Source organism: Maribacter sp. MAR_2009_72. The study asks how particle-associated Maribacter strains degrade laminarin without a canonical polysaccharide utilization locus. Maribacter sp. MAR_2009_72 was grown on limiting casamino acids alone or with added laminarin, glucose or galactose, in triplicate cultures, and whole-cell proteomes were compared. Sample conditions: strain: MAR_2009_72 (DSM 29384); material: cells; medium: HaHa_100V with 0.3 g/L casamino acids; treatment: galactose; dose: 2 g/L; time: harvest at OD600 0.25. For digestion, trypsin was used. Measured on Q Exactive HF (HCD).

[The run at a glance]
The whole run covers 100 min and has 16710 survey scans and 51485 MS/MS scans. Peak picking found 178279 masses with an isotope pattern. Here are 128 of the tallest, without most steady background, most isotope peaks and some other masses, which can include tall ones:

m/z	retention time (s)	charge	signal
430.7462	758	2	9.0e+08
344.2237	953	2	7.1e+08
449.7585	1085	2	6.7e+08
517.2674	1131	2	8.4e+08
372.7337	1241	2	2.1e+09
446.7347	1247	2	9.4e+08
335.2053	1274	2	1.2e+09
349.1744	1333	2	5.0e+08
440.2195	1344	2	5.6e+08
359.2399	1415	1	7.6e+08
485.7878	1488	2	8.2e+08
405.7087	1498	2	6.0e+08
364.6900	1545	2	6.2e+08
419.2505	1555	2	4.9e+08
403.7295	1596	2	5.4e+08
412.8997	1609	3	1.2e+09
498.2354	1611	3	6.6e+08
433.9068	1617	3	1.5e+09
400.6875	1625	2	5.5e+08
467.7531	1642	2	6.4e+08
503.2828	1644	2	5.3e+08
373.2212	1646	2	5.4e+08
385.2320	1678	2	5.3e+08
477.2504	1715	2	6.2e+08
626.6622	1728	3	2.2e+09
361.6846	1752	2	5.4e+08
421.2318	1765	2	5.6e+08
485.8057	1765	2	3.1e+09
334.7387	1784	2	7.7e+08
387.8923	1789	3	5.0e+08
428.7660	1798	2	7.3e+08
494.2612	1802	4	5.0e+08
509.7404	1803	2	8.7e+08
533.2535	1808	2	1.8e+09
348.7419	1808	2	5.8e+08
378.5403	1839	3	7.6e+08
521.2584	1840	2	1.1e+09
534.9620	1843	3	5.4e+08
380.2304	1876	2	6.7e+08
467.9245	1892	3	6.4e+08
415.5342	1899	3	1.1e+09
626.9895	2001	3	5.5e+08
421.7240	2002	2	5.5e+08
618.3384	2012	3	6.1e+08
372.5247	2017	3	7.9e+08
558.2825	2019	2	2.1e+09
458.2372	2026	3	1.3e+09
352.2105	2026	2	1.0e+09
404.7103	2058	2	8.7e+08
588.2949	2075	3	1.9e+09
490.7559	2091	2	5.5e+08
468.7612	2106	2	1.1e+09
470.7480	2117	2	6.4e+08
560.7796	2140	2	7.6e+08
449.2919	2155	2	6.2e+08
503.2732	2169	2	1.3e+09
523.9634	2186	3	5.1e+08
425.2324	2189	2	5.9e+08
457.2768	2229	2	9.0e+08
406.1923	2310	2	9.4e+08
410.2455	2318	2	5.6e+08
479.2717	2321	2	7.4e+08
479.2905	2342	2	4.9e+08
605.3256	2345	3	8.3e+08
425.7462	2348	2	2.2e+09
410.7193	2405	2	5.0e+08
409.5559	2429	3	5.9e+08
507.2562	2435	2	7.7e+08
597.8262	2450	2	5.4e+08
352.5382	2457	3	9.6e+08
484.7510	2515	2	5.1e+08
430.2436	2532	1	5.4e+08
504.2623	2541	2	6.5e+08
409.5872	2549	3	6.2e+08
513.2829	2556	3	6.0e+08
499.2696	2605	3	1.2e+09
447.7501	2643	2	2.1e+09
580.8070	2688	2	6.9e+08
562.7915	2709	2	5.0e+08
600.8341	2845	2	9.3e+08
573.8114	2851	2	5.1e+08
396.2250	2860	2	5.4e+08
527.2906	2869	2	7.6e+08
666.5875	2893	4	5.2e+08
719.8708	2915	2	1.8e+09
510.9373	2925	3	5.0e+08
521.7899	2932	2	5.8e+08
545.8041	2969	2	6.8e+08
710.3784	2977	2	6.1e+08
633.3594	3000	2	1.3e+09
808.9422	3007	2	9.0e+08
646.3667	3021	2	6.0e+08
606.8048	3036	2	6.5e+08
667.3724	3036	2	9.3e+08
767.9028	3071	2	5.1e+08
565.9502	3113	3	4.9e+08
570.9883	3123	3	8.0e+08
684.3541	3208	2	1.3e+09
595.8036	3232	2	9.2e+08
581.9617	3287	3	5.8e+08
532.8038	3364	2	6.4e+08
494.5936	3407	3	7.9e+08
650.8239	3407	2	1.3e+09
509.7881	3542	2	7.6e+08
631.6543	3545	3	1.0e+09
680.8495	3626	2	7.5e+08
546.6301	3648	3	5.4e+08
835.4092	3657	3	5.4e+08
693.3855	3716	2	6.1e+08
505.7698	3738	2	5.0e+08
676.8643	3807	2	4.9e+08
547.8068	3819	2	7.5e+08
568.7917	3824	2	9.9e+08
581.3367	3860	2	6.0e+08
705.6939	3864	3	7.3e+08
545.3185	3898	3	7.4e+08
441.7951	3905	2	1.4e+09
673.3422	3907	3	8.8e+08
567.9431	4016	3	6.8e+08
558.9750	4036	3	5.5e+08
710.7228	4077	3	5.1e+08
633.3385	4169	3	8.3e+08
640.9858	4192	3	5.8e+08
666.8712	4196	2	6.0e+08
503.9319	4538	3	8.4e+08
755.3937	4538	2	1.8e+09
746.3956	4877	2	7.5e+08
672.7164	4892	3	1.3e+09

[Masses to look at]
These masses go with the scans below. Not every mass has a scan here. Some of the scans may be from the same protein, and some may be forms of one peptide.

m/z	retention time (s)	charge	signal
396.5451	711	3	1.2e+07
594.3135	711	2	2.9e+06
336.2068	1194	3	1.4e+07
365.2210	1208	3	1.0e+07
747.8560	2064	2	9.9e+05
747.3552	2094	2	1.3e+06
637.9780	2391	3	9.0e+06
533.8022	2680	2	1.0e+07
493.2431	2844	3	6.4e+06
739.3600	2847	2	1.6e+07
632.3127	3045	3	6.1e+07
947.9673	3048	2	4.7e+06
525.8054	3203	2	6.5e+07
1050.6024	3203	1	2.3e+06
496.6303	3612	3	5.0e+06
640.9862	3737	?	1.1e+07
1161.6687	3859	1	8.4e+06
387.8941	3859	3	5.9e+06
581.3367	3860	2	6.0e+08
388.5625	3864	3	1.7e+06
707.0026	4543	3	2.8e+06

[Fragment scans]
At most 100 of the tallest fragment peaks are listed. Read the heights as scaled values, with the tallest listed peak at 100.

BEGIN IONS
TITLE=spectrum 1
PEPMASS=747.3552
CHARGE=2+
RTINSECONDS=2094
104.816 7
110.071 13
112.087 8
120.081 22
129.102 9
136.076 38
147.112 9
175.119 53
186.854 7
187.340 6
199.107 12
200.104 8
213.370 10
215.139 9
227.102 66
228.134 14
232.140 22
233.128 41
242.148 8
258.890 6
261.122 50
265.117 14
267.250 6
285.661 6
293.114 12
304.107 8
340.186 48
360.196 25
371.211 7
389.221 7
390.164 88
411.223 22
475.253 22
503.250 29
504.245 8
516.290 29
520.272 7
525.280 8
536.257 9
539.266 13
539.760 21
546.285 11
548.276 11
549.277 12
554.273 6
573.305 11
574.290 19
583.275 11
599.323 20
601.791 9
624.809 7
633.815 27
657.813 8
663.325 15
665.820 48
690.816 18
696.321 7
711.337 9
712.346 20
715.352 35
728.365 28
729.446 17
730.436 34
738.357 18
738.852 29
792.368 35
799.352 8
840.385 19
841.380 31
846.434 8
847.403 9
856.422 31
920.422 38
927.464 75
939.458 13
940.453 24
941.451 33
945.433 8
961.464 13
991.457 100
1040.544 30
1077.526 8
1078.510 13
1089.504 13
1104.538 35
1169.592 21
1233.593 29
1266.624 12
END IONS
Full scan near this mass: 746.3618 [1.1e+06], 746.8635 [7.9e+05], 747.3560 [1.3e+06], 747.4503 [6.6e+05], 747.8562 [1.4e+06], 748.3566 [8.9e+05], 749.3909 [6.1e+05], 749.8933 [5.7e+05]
Proposed peptides:
1) YPEIAQEM[+15.9949]GVQGR [99%]
From: Energy transducer TonB (V1I91_01460, A0ABU7IPW3, Maribacter cobaltidurans)
Peak annotations: 991.46 -> y9, 390.16 -> b3, 927.46 -> y9-CH4SO, 227.10 -> internal-PE, 175.12 -> y1, 261.12 -> b2, 665.82 -> y12²⁺, 340.19 -> internal-PEI, 233.13 -> a2, 920.42 -> y8, 136.08 -> imm. Y, 1104.54 -> y10, 715.35 -> parent-CH4SO²⁺, 792.37 -> y7, 856.42 -> y8-CH4SO, 1040.54 -> y10-CH4SO, 516.29 -> y5, 503.25 -> b4, 1233.59 -> y11, 738.85 -> parent-NH3²⁺, 728.37 -> y7-CH4SO, 360.20 -> y3, 475.25 -> a4, 411.22 -> internal-PEIA, 232.14 -> y2, 1169.59 -> y11-CH4SO, 599.32 -> y6-CH4SO, 574.29 -> b5, 738.36 -> parent-H2O²⁺, 663.33 -> y6, 228.13 -> internal-VQ, 199.11 -> internal-PE-CO, 112.09 -> imm. R-NH3, 200.10 -> internal-AQ

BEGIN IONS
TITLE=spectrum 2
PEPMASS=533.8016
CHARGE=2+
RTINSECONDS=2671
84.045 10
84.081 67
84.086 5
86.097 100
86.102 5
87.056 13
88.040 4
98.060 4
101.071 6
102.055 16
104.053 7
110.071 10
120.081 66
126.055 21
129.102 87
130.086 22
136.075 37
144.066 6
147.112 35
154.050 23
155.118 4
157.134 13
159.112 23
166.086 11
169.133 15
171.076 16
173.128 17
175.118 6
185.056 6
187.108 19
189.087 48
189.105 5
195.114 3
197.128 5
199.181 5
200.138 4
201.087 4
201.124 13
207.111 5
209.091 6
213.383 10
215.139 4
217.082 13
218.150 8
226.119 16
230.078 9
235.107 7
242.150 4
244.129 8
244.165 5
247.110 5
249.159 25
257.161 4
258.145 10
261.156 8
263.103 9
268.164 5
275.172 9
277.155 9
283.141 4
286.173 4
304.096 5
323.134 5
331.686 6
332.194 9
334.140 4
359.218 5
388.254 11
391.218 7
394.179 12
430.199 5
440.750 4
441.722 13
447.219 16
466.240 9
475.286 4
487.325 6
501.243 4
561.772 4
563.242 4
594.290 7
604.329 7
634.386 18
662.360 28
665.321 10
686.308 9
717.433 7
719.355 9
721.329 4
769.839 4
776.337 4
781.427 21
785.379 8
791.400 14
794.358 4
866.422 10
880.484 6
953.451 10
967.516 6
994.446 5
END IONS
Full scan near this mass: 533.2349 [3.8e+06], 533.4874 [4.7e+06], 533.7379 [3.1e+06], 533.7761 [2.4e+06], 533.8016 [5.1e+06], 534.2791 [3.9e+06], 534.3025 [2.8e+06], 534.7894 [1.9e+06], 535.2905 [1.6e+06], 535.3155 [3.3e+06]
Proposed peptides:
1) VSVM[+15.9949]FVIQK [99%]
From: Energy transducer TonB (V1I91_01460, A0ABU7IPW3, Maribacter cobaltidurans)
Peak annotations: 86.10 -> imm. L/I, 129.10 -> y1-H2O, 84.08 -> imm. K-NH3, 120.08 -> imm. F, 147.11 -> y1, 159.11 -> a2, 130.09 -> y1-NH3, 781.43 -> y6, 187.11 -> b2, 634.39 -> y5, 394.18 -> internal-VM[+15.9949]F, 388.25 -> y3, 84.05 -> imm. Q-NH3, 258.15 -> y2-NH3, 275.17 -> y2, 104.05 -> imm. M, 391.22 -> y6²⁺, 717.43 -> y6-CH4SO, 487.33 -> y4, 101.07 -> imm. Q, 967.52 -> y8, 880.48 -> y7, 268.16 -> b3-H2O, 244.17 -> y4²⁺, 359.22 -> y6-CH4SO²⁺, 257.16 -> y2-H2O, 334.14 -> internal-SVM[+15.9949], 440.75 -> y7²⁺, 286.17 -> b3

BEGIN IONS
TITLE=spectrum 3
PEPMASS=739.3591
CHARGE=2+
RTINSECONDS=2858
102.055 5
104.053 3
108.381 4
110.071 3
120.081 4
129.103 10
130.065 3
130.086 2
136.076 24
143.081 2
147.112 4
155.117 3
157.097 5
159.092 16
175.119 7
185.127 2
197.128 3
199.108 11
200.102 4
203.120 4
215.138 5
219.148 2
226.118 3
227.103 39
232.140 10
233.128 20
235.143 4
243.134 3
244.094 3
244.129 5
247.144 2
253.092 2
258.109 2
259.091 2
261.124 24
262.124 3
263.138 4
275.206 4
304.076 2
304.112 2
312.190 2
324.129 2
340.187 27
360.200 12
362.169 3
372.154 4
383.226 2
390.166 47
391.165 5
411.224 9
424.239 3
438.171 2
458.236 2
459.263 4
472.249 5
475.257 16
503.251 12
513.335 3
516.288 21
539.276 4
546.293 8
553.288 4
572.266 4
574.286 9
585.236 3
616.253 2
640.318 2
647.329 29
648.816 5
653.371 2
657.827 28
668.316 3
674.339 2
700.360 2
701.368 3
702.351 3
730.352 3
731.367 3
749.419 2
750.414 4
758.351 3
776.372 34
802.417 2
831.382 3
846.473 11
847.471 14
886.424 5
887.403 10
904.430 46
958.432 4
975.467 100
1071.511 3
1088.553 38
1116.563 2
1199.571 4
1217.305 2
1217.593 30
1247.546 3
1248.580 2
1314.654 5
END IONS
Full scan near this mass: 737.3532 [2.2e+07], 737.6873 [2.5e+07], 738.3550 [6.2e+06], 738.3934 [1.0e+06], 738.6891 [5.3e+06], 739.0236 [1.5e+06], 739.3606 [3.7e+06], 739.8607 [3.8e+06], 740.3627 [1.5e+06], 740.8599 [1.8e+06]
Against scan 1, the neutral mass is about 15.99 Da lighter. The peaks in common include scan 1's b2, b3, b4, b5, y1, y2, y3 and y5. Shifted by that mass: scan 1's y6 to 647.33, y7 to 776.37, y8 to 904.43, y9 to 975.47, y10 to 1088.55.
Proposed peptides:
1) YPEIAQEMGVQGR [99%]
From: Energy transducer TonB (V1I91_01460, A0ABU7IPW3, Maribacter cobaltidurans)
Peak annotations: 975.47 -> y9, 390.17 -> b3, 904.43 -> y8, 227.10 -> internal-PE, 1088.55 -> y10, 776.37 -> y7, 1217.59 -> y11, 647.33 -> y6, 657.83 -> y12²⁺, 340.19 -> internal-PEI, 261.12 -> b2, 136.08 -> imm. Y, 516.29 -> y5, 233.13 -> a2, 475.26 -> a4, 360.20 -> y3, 503.25 -> b4, 199.11 -> internal-PE-CO, 232.14 -> y2, 129.10 -> internal-GV-CO, 887.40 -> y8-NH3, 574.29 -> b5, 411.22 -> internal-PEIA, 546.29 -> a5, 175.12 -> y1, 157.10 -> internal-GV, 215.14 -> internal-EI-CO, 1314.65 -> y12, 886.42 -> y8-H2O, 102.06 -> imm. E, 648.82 -> y12-H2O²⁺, 459.26 -> y4, 372.15 -> b3-H2O, 200.10 -> internal-AQ, 730.35 -> parent-H2O²⁺, 702.35 -> b6, 831.38 -> b7, 243.13 -> internal-EI, 362.17 -> a3, 104.05 -> imm. M, 185.13 -> internal-IA, 258.11 -> internal-QE

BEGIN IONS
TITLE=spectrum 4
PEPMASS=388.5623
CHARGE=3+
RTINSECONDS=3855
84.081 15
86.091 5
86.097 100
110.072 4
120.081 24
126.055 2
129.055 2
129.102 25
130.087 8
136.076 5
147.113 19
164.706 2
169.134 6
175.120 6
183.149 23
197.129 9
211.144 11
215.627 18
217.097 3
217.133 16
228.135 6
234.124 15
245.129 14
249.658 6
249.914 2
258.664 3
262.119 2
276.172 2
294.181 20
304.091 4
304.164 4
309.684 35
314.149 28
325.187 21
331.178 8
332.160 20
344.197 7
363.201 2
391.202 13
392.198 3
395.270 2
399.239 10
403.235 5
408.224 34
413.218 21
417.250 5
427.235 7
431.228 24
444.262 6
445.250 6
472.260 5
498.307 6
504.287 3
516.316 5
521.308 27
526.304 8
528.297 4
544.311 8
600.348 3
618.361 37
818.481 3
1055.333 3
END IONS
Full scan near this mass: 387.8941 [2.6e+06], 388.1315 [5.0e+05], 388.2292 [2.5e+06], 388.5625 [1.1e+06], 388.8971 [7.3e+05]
Proposed peptides:
1) VPFSIPINFK via the M+2 peak [99%]
From: Energy transducer TonB (V1I91_01460, A0ABU7IPW3, Maribacter cobaltidurans)
Peak annotations: 86.10 -> imm. L/I, 618.36 -> y5, 309.68 -> y5²⁺, 408.22 -> y3, 314.15 -> internal-PFS-H2O, 521.31 -> y4, 129.10 -> y1-H2O, 120.08 -> imm. F, 431.23 -> b4, 183.15 -> internal-IP-CO, 325.19 -> internal-PIN, 413.22 -> b4-H2O, 332.16 -> internal-PFS, 294.18 -> y2, 147.11 -> y1, 217.13 -> internal-PF-CO, 234.12 -> internal-NF-CO, 84.08 -> imm. K-NH3, 245.13 -> internal-PF, 391.20 -> y3-NH3, 211.14 -> internal-IP, 197.13 -> b2, 526.30 -> b5-H2O, 544.31 -> b5, 130.09 -> y1-NH3, 344.20 -> b3, 169.13 -> a2, 228.14 -> internal-IN, 516.32 -> a5, 403.24 -> a4, 818.48 -> y7, 504.29 -> y4-NH3, 262.12 -> internal-NF, 276.17 -> y2-H2O

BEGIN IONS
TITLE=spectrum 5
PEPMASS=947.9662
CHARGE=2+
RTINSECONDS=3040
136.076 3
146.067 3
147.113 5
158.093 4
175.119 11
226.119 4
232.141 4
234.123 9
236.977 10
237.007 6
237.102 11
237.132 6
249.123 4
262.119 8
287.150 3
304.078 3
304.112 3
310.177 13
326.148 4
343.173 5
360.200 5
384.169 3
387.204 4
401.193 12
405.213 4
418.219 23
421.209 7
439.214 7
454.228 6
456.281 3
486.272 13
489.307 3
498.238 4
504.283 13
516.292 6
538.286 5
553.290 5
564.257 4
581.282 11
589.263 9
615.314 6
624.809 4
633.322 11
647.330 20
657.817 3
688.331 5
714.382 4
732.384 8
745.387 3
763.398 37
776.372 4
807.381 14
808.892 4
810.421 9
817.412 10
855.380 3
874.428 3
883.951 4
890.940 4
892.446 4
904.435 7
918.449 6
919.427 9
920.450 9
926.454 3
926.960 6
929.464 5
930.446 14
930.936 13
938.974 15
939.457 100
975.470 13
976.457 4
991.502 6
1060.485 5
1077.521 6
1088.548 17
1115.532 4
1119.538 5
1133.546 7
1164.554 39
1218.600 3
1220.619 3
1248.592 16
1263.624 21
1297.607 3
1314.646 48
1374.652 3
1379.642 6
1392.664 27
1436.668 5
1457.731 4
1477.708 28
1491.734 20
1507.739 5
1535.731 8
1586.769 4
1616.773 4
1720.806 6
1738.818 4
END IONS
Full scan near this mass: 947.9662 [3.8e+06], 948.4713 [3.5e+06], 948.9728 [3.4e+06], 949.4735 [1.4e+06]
Compared with scan 3, this peptide measures about 417.21 Da heavier. Shared peaks include scan 3's y5, y6, y7, y8, y9, y10, y12 and y12²⁺. Moved by the same mass: scan 3's b3 to 807.38 (b6 here), b4 to 920.45 (b7 here), b5 to 991.50 (b8 here), b7 to 1248.59 (b10 here).
Proposed peptides:
1) NFRYPEIAQEMGVQGR [99%]
From: Energy transducer TonB (V1I91_01460, A0ABU7IPW3, Maribacter cobaltidurans)
Peak annotations: 939.46 -> parent-NH3²⁺, 1314.65 -> y12, 1477.71 -> y13, 418.22 -> b3, 647.33 -> y6, 1088.55 -> y10, 1248.59 -> b10, 938.97 -> parent-H2O²⁺, 807.38 -> b6, 975.47 -> y9, 401.19 -> b3-NH3, 581.28 -> b4, 175.12 -> y1, 817.41 -> y14²⁺, 234.12 -> a2, 920.45 -> b7, 262.12 -> b2, 1535.73 -> b13, 904.44 -> y8, 991.50 -> b8, 516.29 -> y5, 1720.81 -> b15, 1379.64 -> b11, 1507.74 -> a13, 343.17 -> y3-NH3, 553.29 -> a4, 1436.67 -> b12, 360.20 -> y3, 808.89 -> y14-NH3²⁺, 776.37 -> y7, 1616.77 -> y14-NH3, 564.26 -> b4-NH3, 158.09 -> y1-NH3, 624.81 -> b10²⁺, 890.94 -> y15²⁺, 232.14 -> y2, 1297.61 -> y12-NH3, 657.82 -> y12²⁺, 136.08 -> imm. Y

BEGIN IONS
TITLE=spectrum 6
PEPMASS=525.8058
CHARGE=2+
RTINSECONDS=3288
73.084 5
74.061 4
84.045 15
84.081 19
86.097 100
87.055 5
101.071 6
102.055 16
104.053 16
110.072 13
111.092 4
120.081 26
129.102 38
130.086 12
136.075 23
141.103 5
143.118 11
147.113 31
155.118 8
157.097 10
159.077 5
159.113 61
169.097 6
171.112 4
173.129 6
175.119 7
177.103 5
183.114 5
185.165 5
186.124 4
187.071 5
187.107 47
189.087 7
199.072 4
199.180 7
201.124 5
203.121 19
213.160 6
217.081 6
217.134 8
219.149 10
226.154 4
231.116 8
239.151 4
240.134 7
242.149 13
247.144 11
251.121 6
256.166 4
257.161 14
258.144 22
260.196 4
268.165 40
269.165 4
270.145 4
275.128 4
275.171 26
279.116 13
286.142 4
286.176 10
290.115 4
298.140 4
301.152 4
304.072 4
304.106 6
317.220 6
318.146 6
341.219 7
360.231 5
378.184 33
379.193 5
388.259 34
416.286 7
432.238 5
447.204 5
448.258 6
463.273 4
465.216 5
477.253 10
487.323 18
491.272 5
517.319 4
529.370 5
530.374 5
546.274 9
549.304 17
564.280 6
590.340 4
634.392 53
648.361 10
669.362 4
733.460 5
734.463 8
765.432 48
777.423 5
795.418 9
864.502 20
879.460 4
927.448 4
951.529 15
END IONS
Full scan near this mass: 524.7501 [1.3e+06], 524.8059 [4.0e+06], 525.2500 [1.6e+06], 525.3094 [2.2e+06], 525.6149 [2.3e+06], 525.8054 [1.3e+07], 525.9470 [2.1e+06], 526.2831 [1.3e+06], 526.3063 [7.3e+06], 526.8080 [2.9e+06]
Relative to scan 2, this peptide measures about 15.99 Da lighter. Shared peaks include that scan's b2, b3, y1, y2, y3, y4 and y5. Moved by the same mass: that scan's y6 to 765.43, y7 to 864.50, y8 to 951.53.
Proposed peptides:
1) VSVMFVIQK [99%]
From: Energy transducer TonB (V1I91_01460, A0ABU7IPW3, Maribacter cobaltidurans)
Peak annotations: 86.10 -> imm. L/I, 159.11 -> a2, 634.39 -> y5, 765.43 -> y6, 187.11 -> b2, 268.17 -> b3-H2O, 129.10 -> y1-H2O, 388.26 -> y3, 378.18 -> internal-VMF, 147.11 -> y1, 275.17 -> y2, 120.08 -> imm. F, 258.14 -> y2-NH3, 864.50 -> y7, 84.08 -> imm. K-NH3, 203.12 -> internal-VM-CO, 487.32 -> y4, 104.05 -> imm. M, 951.53 -> y8, 84.05 -> imm. Q-NH3, 257.16 -> y2-H2O, 279.12 -> internal-MF, 242.15 -> internal-IQ, 130.09 -> y1-NH3, 247.14 -> internal-FV, 219.15 -> internal-FV-CO, 477.25 -> internal-VMFV, 286.18 -> b3, 546.27 -> b5-H2O, 231.12 -> internal-VM, 341.22 -> internal-VIQ, 101.07 -> imm. Q, 169.10 -> b2-H2O, 251.12 -> internal-MF-CO, 213.16 -> internal-VI, 564.28 -> b5, 318.15 -> internal-SVM, 465.22 -> internal-SVMF, 185.17 -> internal-VI-CO, 491.27 -> internal-MFVI, 360.23 -> internal-FVI

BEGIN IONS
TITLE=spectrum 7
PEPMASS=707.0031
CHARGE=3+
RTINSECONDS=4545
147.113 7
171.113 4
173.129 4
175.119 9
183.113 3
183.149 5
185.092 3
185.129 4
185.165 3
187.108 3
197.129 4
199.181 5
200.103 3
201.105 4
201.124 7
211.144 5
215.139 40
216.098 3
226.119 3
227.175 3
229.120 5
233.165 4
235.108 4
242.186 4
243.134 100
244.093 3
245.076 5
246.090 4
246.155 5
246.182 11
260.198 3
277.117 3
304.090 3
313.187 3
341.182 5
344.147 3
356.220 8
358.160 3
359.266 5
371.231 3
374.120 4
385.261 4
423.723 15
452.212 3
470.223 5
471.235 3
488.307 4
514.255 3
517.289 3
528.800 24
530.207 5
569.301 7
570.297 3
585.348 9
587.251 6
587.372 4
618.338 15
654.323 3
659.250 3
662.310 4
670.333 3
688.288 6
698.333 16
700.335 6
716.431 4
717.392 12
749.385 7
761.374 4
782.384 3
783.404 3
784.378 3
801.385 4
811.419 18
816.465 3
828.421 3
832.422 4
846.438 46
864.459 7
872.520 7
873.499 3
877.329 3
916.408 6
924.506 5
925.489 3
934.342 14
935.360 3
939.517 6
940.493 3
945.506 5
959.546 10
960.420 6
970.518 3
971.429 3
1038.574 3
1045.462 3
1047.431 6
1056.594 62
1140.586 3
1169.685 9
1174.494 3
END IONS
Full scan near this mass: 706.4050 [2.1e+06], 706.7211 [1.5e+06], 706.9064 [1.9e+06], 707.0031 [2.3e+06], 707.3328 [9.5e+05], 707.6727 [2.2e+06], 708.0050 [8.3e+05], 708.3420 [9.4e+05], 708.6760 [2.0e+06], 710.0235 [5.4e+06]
Proposed peptides:
1) MNVDDLLDEEVPMTEQIK [99%]
From: Energy transducer TonB (V1I91_01460, A0ABU7IPW3, Maribacter cobaltidurans)
Peak annotations: 846.44 -> y7, 423.72 -> y7²⁺, 618.34 -> y5, 749.39 -> y6, 147.11 -> y1, 916.41 -> b8, 688.29 -> b6, 945.51 -> y8, 801.39 -> b7, 246.09 -> b2, 242.19 -> y2-H2O, 371.23 -> y3-NH3, 828.42 -> y7-H2O, 1174.49 -> b10, 260.20 -> y2

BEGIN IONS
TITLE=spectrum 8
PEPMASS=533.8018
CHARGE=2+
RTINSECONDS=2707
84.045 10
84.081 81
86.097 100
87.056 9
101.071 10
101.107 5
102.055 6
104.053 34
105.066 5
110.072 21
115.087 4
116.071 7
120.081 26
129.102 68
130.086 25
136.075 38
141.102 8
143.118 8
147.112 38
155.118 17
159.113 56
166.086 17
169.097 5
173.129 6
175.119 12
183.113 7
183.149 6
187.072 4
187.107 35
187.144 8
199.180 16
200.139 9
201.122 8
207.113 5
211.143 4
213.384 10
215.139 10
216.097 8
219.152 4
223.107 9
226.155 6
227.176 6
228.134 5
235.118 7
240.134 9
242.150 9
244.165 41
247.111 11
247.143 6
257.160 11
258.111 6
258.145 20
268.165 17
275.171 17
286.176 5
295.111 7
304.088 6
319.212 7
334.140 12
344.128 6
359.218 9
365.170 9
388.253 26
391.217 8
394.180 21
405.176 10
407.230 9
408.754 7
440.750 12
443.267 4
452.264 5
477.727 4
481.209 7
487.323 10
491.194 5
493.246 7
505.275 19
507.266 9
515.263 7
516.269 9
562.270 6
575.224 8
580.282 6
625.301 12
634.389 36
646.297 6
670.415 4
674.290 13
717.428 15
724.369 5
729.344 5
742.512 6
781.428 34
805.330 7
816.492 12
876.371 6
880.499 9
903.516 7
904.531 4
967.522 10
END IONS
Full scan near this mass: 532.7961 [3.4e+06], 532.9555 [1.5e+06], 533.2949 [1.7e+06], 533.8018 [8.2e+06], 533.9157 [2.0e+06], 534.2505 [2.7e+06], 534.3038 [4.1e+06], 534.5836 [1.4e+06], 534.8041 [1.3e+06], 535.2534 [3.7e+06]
The same precursor as scan 2. Recurring here: scan 2's y4, y4²⁺, y5, y6, y6²⁺, y7, y7²⁺ and y8.
Proposed peptides:
1) VSVM[+15.9949]FVIQK [99%]
From: Energy transducer TonB (V1I91_01460, A0ABU7IPW3, Maribacter cobaltidurans)
Peak annotations: 86.10 -> imm. L/I, 84.08 -> imm. K-NH3, 129.10 -> y1-H2O, 159.11 -> a2, 244.17 -> y4²⁺, 147.11 -> y1, 634.39 -> y5, 187.11 -> b2, 781.43 -> y6, 104.05 -> imm. M, 388.25 -> y3, 120.08 -> imm. F, 130.09 -> y1-NH3, 394.18 -> internal-VM[+15.9949]F, 258.15 -> y2-NH3, 268.17 -> b3-H2O, 275.17 -> y2, 717.43 -> y6-CH4SO, 334.14 -> internal-SVM[+15.9949], 816.49 -> y7-CH4SO, 440.75 -> y7²⁺, 257.16 -> y2-H2O, 247.11 -> internal-VM[+15.9949], 101.07 -> imm. Q, 487.32 -> y4, 967.52 -> y8, 84.05 -> imm. Q-NH3, 359.22 -> y6-CH4SO²⁺, 242.15 -> internal-IQ, 880.50 -> y7, 507.27 -> internal-M[+15.9949]FVI, 391.22 -> y6²⁺, 295.11 -> internal-M[+15.9949]F, 481.21 -> internal-SVM[+15.9949]F, 408.75 -> y7-CH4SO²⁺, 493.25 -> internal-VM[+15.9949]FV, 562.27 -> b5-H2O, 247.14 -> internal-FV, 580.28 -> b5, 286.18 -> b3, 101.11 -> imm. K, 169.10 -> b2-H2O

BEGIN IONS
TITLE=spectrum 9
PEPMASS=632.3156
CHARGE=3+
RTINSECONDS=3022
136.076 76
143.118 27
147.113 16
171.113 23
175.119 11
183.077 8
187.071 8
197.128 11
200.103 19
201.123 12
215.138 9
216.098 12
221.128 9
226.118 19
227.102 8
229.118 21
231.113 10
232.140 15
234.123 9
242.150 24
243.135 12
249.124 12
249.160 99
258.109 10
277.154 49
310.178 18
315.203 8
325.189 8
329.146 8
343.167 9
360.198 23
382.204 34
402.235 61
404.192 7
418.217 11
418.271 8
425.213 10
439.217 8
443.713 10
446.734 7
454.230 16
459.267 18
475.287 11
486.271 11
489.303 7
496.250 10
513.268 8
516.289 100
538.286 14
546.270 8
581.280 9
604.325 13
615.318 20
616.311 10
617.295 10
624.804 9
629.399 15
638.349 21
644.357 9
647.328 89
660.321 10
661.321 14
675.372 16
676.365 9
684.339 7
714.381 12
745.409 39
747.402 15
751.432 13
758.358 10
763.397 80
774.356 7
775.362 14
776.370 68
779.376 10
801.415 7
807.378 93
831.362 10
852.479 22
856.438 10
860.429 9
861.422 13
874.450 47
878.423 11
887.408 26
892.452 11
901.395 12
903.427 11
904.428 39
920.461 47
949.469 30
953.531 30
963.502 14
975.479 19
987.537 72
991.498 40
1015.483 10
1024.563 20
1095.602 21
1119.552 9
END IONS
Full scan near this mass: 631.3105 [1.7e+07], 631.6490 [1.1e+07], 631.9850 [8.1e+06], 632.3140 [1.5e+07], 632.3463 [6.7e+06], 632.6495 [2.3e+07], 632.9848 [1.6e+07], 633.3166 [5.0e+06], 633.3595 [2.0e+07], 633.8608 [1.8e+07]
The same neutral mass as scan 5, in a different charge state and at about the same time. Shared peaks include that scan's b10²⁺, y1, y2, y3, y5, y6, y7 and y8.
Proposed peptides:
1) NFRYPEIAQEMGVQGR [99%]
From: Energy transducer TonB (V1I91_01460, A0ABU7IPW3, Maribacter cobaltidurans)
Peak annotations: 516.29 -> y5, 807.38 -> b6, 647.33 -> y6, 136.08 -> imm. Y, 776.37 -> y7, 920.46 -> b7, 991.50 -> b8, 904.43 -> y8, 887.41 -> y8-NH3, 360.20 -> y3, 459.27 -> y4, 232.14 -> y2, 963.50 -> a8, 418.22 -> b3, 175.12 -> y1, 903.43 -> b7-NH3, 758.36 -> y7-H2O, 496.25 -> b8²⁺, 443.71 -> y8-H2O²⁺, 660.32 -> b5-H2O, 1119.55 -> b9, 624.80 -> b10²⁺, 234.12 -> a2, 581.28 -> b4, 546.27 -> internal-RYPE, 329.15 -> internal-AQE, 404.19 -> b6²⁺

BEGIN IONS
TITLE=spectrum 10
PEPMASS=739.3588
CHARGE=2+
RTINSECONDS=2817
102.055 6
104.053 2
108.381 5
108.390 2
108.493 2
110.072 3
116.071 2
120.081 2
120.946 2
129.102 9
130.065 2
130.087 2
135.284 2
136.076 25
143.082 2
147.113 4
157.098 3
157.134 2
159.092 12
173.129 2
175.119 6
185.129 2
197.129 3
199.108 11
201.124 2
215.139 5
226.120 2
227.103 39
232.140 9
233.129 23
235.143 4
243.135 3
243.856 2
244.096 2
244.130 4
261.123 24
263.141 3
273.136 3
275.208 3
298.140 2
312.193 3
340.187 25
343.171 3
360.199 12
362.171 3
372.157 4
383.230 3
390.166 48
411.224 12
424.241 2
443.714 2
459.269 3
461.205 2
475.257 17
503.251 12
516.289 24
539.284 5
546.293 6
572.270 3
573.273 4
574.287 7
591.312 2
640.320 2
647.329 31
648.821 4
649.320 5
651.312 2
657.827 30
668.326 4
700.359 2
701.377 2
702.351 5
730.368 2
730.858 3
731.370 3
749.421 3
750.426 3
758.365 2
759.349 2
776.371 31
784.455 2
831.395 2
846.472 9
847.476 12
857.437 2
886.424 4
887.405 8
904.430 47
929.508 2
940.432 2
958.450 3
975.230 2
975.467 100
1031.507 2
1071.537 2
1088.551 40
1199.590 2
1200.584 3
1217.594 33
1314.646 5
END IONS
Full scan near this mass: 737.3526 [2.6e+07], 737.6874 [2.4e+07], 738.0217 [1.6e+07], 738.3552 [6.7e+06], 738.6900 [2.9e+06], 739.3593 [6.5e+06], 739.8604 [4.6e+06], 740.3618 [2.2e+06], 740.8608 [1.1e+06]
Same precursor as scan 3. Recurring here: scan 3's y6, y7, y8, y9, y10, y11, y12 and y12²⁺.
Proposed peptides:
1) YPEIAQEMGVQGR [99%]
From: Energy transducer TonB (V1I91_01460, A0ABU7IPW3, Maribacter cobaltidurans)
Peak annotations: 975.47 -> y9, 390.17 -> b3, 904.43 -> y8, 1088.55 -> y10, 227.10 -> internal-PE, 1217.59 -> y11, 647.33 -> y6, 776.37 -> y7, 657.83 -> y12²⁺, 136.08 -> imm. Y, 340.19 -> internal-PEI, 516.29 -> y5, 261.12 -> b2, 233.13 -> a2, 475.26 -> a4, 503.25 -> b4, 360.20 -> y3, 411.22 -> internal-PEIA, 199.11 -> internal-PE-CO, 129.10 -> internal-GV-CO, 232.14 -> y2, 887.41 -> y8-NH3, 574.29 -> b5, 175.12 -> y1, 102.06 -> imm. E, 546.29 -> a5, 539.28 -> internal-PEIAQ, 649.32 -> y12-NH3²⁺, 215.14 -> internal-EI-CO, 1314.65 -> y12, 702.35 -> b6, 886.42 -> y8-H2O, 648.82 -> y12-H2O²⁺, 668.33 -> internal-PEIAQE, 372.16 -> b3-H2O, 362.17 -> a3, 459.27 -> y4, 343.17 -> y3-NH3, 243.14 -> internal-EI, 157.10 -> internal-GV, 831.40 -> b7, 758.37 -> y7-H2O, 185.13 -> internal-IA, 759.35 -> y7-NH3, 1199.59 -> y11-H2O, 104.05 -> imm. M, 443.71 -> y8-H2O²⁺, 157.13 -> internal-IA-CO

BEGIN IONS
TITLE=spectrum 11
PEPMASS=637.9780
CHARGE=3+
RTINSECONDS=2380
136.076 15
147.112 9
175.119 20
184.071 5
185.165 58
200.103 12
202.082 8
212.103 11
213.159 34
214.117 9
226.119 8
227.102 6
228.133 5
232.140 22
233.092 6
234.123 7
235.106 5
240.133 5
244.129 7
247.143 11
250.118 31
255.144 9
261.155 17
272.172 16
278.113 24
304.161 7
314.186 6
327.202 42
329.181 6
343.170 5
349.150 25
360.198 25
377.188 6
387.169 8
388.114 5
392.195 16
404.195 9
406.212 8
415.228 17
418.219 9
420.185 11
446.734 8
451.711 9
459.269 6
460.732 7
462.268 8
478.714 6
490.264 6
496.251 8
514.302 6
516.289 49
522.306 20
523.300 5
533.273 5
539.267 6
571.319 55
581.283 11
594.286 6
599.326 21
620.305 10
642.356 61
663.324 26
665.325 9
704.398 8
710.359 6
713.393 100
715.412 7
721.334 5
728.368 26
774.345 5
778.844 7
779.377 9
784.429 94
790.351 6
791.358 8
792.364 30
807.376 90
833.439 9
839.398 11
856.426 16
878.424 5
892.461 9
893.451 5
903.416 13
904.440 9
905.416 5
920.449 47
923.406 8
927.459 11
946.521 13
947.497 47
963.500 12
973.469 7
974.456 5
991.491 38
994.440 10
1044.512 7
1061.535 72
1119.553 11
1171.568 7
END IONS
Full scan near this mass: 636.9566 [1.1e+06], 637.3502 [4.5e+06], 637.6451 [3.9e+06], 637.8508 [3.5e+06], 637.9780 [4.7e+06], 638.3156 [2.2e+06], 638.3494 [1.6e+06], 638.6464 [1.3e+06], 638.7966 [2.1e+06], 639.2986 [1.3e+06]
Proposed peptides:
1) NFRYPEIAQEM[+15.9949]GVQGR via the M+1 peak [99%]
From: Energy transducer TonB (V1I91_01460, A0ABU7IPW3, Maribacter cobaltidurans)
Peak annotations: 807.38 -> b6, 516.29 -> y5, 920.45 -> b7, 991.49 -> b8, 792.36 -> y7, 728.37 -> y7-CH4SO, 663.32 -> y6, 360.20 -> y3, 232.14 -> y2, 599.33 -> y6-CH4SO, 175.12 -> y1, 856.43 -> y8-CH4SO, 136.08 -> imm. Y, 963.50 -> a8, 927.46 -> y9-CH4SO, 1119.55 -> b9, 581.28 -> b4, 779.38 -> a6, 451.71 -> y8-H2O²⁺, 418.22 -> b3, 404.20 -> b6²⁺, 892.46 -> a7, 496.25 -> b8²⁺, 791.36 -> b6-NH3 M+1, 460.73 -> b7²⁺, 234.12 -> a2, 459.27 -> y4, 790.35 -> b6-NH3, 343.17 -> y3-NH3, 774.35 -> y7-H2O

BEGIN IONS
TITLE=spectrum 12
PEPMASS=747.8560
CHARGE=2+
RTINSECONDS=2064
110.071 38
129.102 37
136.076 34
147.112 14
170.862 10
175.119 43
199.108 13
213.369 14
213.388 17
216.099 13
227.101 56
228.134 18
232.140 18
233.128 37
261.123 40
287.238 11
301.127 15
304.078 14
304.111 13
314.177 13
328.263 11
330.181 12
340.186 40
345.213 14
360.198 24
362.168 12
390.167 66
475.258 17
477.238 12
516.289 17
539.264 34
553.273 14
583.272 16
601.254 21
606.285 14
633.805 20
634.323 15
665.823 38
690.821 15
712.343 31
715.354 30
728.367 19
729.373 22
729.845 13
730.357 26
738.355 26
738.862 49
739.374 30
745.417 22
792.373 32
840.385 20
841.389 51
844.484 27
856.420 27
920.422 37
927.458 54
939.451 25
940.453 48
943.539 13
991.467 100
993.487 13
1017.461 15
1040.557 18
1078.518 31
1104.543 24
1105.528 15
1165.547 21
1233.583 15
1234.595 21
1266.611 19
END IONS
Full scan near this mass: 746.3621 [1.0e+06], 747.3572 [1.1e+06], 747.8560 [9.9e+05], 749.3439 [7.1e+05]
Proposed peptides:
1) YPEIAQEM[+15.9949]GVQGR via the M+1 peak [99%]
From: Energy transducer TonB (V1I91_01460, A0ABU7IPW3, Maribacter cobaltidurans)
Peak annotations: 991.47 -> y9, 390.17 -> b3, 927.46 -> y9-CH4SO, 738.86 -> parent-H2O²⁺ M+1, 175.12 -> y1, 261.12 -> b2, 340.19 -> internal-PEI, 665.82 -> y12²⁺, 233.13 -> a2, 920.42 -> y8, 136.08 -> imm. Y, 792.37 -> y7, 715.35 -> parent-CH4SO²⁺, 856.42 -> y8-CH4SO, 738.36 -> parent-H2O²⁺, 360.20 -> y3, 1104.54 -> y10, 729.37 -> y7-CH4SO M+1, 1234.60 -> y11 M+1, 728.37 -> y7-CH4SO, 232.14 -> y2, 516.29 -> y5, 1233.58 -> y11, 362.17 -> a3

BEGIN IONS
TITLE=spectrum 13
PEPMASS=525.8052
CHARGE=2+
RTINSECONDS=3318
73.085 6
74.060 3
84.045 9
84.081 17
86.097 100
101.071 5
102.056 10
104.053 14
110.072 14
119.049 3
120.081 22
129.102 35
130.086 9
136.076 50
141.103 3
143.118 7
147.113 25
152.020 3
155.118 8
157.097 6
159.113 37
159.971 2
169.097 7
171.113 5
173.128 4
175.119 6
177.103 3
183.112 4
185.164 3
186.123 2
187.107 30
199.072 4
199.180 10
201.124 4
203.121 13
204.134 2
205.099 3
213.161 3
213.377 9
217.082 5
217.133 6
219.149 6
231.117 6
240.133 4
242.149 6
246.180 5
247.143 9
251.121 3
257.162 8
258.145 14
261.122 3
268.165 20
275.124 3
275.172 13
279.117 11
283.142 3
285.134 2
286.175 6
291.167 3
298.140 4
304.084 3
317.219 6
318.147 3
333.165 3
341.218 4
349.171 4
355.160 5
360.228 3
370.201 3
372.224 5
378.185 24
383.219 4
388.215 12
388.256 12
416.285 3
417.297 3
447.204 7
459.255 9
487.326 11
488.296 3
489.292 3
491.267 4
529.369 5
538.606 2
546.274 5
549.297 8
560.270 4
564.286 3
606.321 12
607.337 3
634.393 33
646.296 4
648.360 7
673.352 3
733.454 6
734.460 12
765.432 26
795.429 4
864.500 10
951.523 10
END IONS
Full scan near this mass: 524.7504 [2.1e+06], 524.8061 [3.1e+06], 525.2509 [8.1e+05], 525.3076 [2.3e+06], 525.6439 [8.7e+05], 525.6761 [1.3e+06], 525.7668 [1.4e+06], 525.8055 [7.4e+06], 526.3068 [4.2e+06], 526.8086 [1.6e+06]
The same precursor as scan 6. Recurring here: scan 6's y1, y2, y3, y4, y5, y6, y7 and y8.
Proposed peptides:
1) VSVMFVIQK [99%]
From: Energy transducer TonB (V1I91_01460, A0ABU7IPW3, Maribacter cobaltidurans)
Peak annotations: 86.10 -> imm. L/I, 159.11 -> a2, 129.10 -> y1-H2O, 634.39 -> y5, 187.11 -> b2, 765.43 -> y6, 147.11 -> y1, 378.19 -> internal-VMF, 120.08 -> imm. F, 268.17 -> b3-H2O, 84.08 -> imm. K-NH3, 258.15 -> y2-NH3, 104.05 -> imm. M, 275.17 -> y2, 203.12 -> internal-VM-CO, 388.26 -> y3, 487.33 -> y4, 279.12 -> internal-MF, 864.50 -> y7, 951.52 -> y8, 130.09 -> y1-NH3, 84.05 -> imm. Q-NH3, 247.14 -> internal-FV, 257.16 -> y2-H2O, 169.10 -> b2-H2O, 231.12 -> internal-VM, 286.18 -> b3, 242.15 -> internal-IQ, 219.15 -> internal-FV-CO, 546.27 -> b5-H2O, 101.07 -> imm. Q, 491.27 -> internal-MFVI, 383.22 -> y6²⁺, 341.22 -> internal-VIQ, 318.15 -> internal-SVM, 360.23 -> internal-FVI, 213.16 -> internal-VI, 185.16 -> internal-VI-CO, 564.29 -> b5, 251.12 -> internal-MF-CO

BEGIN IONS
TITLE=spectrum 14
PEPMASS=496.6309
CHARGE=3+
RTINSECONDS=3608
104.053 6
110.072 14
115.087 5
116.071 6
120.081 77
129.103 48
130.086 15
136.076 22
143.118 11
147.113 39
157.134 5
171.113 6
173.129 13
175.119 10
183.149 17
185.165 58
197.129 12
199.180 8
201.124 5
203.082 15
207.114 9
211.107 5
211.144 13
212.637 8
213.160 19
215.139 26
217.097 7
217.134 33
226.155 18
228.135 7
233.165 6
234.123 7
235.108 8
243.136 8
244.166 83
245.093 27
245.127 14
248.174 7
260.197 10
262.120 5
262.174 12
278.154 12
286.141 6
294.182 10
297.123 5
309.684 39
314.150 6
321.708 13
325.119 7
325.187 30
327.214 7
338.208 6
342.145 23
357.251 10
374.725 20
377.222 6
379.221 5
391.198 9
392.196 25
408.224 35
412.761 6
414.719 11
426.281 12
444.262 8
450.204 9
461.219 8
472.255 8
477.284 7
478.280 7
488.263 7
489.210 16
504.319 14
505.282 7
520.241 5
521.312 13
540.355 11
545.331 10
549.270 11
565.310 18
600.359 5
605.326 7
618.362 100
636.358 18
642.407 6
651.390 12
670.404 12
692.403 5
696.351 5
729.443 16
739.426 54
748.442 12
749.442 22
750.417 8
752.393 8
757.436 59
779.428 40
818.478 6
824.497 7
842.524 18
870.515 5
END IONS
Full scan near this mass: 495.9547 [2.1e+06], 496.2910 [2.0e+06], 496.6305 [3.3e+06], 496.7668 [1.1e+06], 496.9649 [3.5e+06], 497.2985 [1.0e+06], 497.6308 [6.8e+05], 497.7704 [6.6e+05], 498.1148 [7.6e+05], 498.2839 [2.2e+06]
Proposed peptides:
1) AVRVPFSIPINFK [99%]
From: Energy transducer TonB (V1I91_01460, A0ABU7IPW3, Maribacter cobaltidurans)
Peak annotations: 618.36 -> y5, 120.08 -> imm. F, 757.44 -> b7, 739.43 -> b7-H2O, 129.10 -> y1-H2O, 309.68 -> y5²⁺, 147.11 -> y1, 408.22 -> y3, 325.19 -> internal-PIN, 842.52 -> a8, 729.44 -> a7, 130.09 -> y1-NH3, 521.31 -> y4, 262.17 -> b5²⁺, 670.40 -> b6, 426.28 -> b4, 143.12 -> a2, 294.18 -> y2, 391.20 -> y3-NH3, 472.26 -> internal-PINF, 327.21 -> b3, 818.48 -> y7, 171.11 -> b2, 642.41 -> a6, 379.22 -> b7²⁺, 870.52 -> b8

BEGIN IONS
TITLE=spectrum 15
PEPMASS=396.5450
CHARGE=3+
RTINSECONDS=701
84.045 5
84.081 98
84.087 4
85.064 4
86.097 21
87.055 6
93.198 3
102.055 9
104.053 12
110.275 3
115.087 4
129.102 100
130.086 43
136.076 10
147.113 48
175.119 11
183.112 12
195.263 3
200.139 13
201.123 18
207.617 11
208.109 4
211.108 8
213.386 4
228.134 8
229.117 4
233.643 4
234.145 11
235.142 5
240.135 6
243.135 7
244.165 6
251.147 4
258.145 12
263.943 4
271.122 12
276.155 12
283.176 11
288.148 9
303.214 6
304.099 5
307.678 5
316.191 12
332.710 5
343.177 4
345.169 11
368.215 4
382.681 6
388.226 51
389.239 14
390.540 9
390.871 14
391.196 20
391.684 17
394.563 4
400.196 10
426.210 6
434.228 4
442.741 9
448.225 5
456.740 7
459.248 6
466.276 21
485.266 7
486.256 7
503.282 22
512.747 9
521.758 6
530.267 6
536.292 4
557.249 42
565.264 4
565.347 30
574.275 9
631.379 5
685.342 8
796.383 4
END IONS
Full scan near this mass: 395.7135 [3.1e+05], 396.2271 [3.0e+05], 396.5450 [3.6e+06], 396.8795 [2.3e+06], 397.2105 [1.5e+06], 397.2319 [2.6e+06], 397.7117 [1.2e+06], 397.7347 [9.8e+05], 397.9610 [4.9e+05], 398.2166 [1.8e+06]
Proposed peptides:
1) MRGPDKNLEK [99%]
From: Energy transducer TonB (V1I91_01460, A0ABU7IPW3, Maribacter cobaltidurans)
Peak annotations: 129.10 -> y1-H2O, 84.08 -> imm. K-NH3, 147.11 -> y1, 130.09 -> y1-NH3, 557.25 -> b5, 503.28 -> y4, 86.10 -> imm. L/I, 391.20 -> b7-H2O²⁺, 391.68 -> b7-NH3²⁺, 390.87 -> parent-NH3³⁺, 389.24 -> y3, 200.14 -> internal-NL-CO, 276.16 -> y2, 258.15 -> y2-H2O, 104.05 -> imm. M, 316.19 -> y5²⁺, 271.12 -> b2-NH3, 345.17 -> b3, 400.20 -> b7²⁺, 390.54 -> parent-H2O³⁺, 288.15 -> b2, 102.06 -> imm. E, 512.75 -> b9-NH3²⁺, 228.13 -> internal-NL, 685.34 -> b6, 456.74 -> b8²⁺, 485.27 -> y4-H2O, 243.14 -> y4-H2O²⁺, 486.26 -> y4-NH3, 87.06 -> imm. N, 426.21 -> internal-RGPD, 84.05 -> imm. E-H2O, 448.23 -> b8-NH3²⁺, 307.68 -> y5-NH3²⁺, 631.38 -> y5, 343.18 -> b6²⁺

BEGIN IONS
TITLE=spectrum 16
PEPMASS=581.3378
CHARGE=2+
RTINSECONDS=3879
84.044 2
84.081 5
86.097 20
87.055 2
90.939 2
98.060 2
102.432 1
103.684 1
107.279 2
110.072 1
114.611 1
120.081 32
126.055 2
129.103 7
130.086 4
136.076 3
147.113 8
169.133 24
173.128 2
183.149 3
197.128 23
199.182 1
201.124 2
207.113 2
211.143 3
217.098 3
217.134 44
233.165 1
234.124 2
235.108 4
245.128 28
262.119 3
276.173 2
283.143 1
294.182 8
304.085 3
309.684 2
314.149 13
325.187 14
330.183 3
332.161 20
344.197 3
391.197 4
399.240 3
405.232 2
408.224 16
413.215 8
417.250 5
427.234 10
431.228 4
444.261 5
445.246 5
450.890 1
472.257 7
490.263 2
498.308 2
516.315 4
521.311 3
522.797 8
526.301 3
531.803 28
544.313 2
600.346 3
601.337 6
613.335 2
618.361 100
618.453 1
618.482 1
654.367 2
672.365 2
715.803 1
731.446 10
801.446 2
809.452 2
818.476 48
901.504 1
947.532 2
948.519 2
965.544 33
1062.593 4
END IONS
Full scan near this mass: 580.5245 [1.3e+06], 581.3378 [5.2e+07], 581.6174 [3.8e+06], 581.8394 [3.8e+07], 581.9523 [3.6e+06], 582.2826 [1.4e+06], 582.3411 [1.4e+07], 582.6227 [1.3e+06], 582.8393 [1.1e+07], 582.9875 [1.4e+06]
Against scan 14, the neutral mass is about 326.21 Da lighter. Shared peaks include scan 14's y1, y2, y3, y4, y5, y5²⁺ and y7. Moved by the same mass: that scan's b6 to 344.20 (b3 here), b7 to 431.23 (b4 here), b8 to 544.31 (b5 here).
Proposed peptides:
1) VPFSIPINFK [99%]
From: Energy transducer TonB (V1I91_01460, A0ABU7IPW3, Maribacter cobaltidurans)
Peak annotations: 618.36 -> y5, 818.48 -> y7, 217.13 -> internal-PF-CO, 965.54 -> y8, 120.08 -> imm. F, 531.80 -> y9²⁺, 245.13 -> internal-PF, 169.13 -> a2, 197.13 -> b2, 332.16 -> internal-PFS, 86.10 -> imm. L/I, 408.22 -> y3, 325.19 -> internal-PIN, 314.15 -> internal-PFS-H2O, 731.45 -> y6, 294.18 -> y2, 147.11 -> y1, 522.80 -> y9-H2O²⁺, 413.22 -> b4-H2O, 472.26 -> internal-PINF, 129.10 -> y1-H2O, 601.34 -> y5-NH3, 445.25 -> internal-PFSI, 84.08 -> imm. K-NH3, 391.20 -> y3-NH3, 516.32 -> a5, 1062.59 -> y9, 431.23 -> b4, 130.09 -> y1-NH3, 235.11 -> internal-FS, 344.20 -> b3, 526.30 -> b5-H2O, 211.14 -> internal-IP, 262.12 -> internal-NF, 217.10 -> internal-FS-H2O, 183.15 -> internal-IP-CO, 521.31 -> y4, 234.12 -> internal-NF-CO, 87.06 -> imm. N, 207.11 -> internal-FS-CO, 947.53 -> y8-H2O, 173.13 -> internal-SI-CO, 201.12 -> internal-SI, 276.17 -> y2-H2O, 948.52 -> y8-NH3, 544.31 -> b5, 309.68 -> y5²⁺, 801.45 -> y7-NH3

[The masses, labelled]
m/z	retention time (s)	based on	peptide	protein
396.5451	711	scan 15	MRGPDKNLEK	Energy transducer TonB (A0ABU7IPW3)
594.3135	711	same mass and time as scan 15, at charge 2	MRGPDKNLEK	Energy transducer TonB (A0ABU7IPW3)
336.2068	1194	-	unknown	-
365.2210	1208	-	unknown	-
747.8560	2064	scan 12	YPEIAQEM[+15.9949]GVQGR via the M+1 peak	Energy transducer TonB (A0ABU7IPW3)
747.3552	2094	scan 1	YPEIAQEM[+15.9949]GVQGR	Energy transducer TonB (A0ABU7IPW3)
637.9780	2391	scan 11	NFRYPEIAQEM[+15.9949]GVQGR via the M+1 peak	Energy transducer TonB (A0ABU7IPW3)
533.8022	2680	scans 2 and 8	VSVM[+15.9949]FVIQK	Energy transducer TonB (A0ABU7IPW3)
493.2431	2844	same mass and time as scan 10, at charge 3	YPEIAQEMGVQGR	Energy transducer TonB (A0ABU7IPW3)
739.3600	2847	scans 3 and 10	YPEIAQEMGVQGR	Energy transducer TonB (A0ABU7IPW3)
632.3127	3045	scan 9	NFRYPEIAQEMGVQGR	Energy transducer TonB (A0ABU7IPW3)
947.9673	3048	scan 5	NFRYPEIAQEMGVQGR	Energy transducer TonB (A0ABU7IPW3)
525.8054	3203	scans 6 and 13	VSVMFVIQK	Energy transducer TonB (A0ABU7IPW3)
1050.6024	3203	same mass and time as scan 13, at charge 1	VSVMFVIQK	Energy transducer TonB (A0ABU7IPW3)
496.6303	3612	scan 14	AVRVPFSIPINFK	Energy transducer TonB (A0ABU7IPW3)
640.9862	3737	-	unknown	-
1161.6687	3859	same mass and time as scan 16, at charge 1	VPFSIPINFK	Energy transducer TonB (A0ABU7IPW3)
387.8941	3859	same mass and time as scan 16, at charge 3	VPFSIPINFK	Energy transducer TonB (A0ABU7IPW3)
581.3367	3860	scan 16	VPFSIPINFK	Energy transducer TonB (A0ABU7IPW3)
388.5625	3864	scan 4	VPFSIPINFK via the M+2 peak	Energy transducer TonB (A0ABU7IPW3)
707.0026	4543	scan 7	MNVDDLLDEEVPMTEQIK	Energy transducer TonB (A0ABU7IPW3)

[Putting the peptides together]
- Scans 1, 2, 3, 4, 5, 6, 7, 8, 9, 10, 11, 12, 13, 14, 15 and 16: 7 peptides of Energy transducer TonB (V1I91_01460, A0ABU7IPW3, Maribacter cobaltidurans). These scans cover residues 49-66, 157-181, 190-199 and 220-232 of its 234 residues.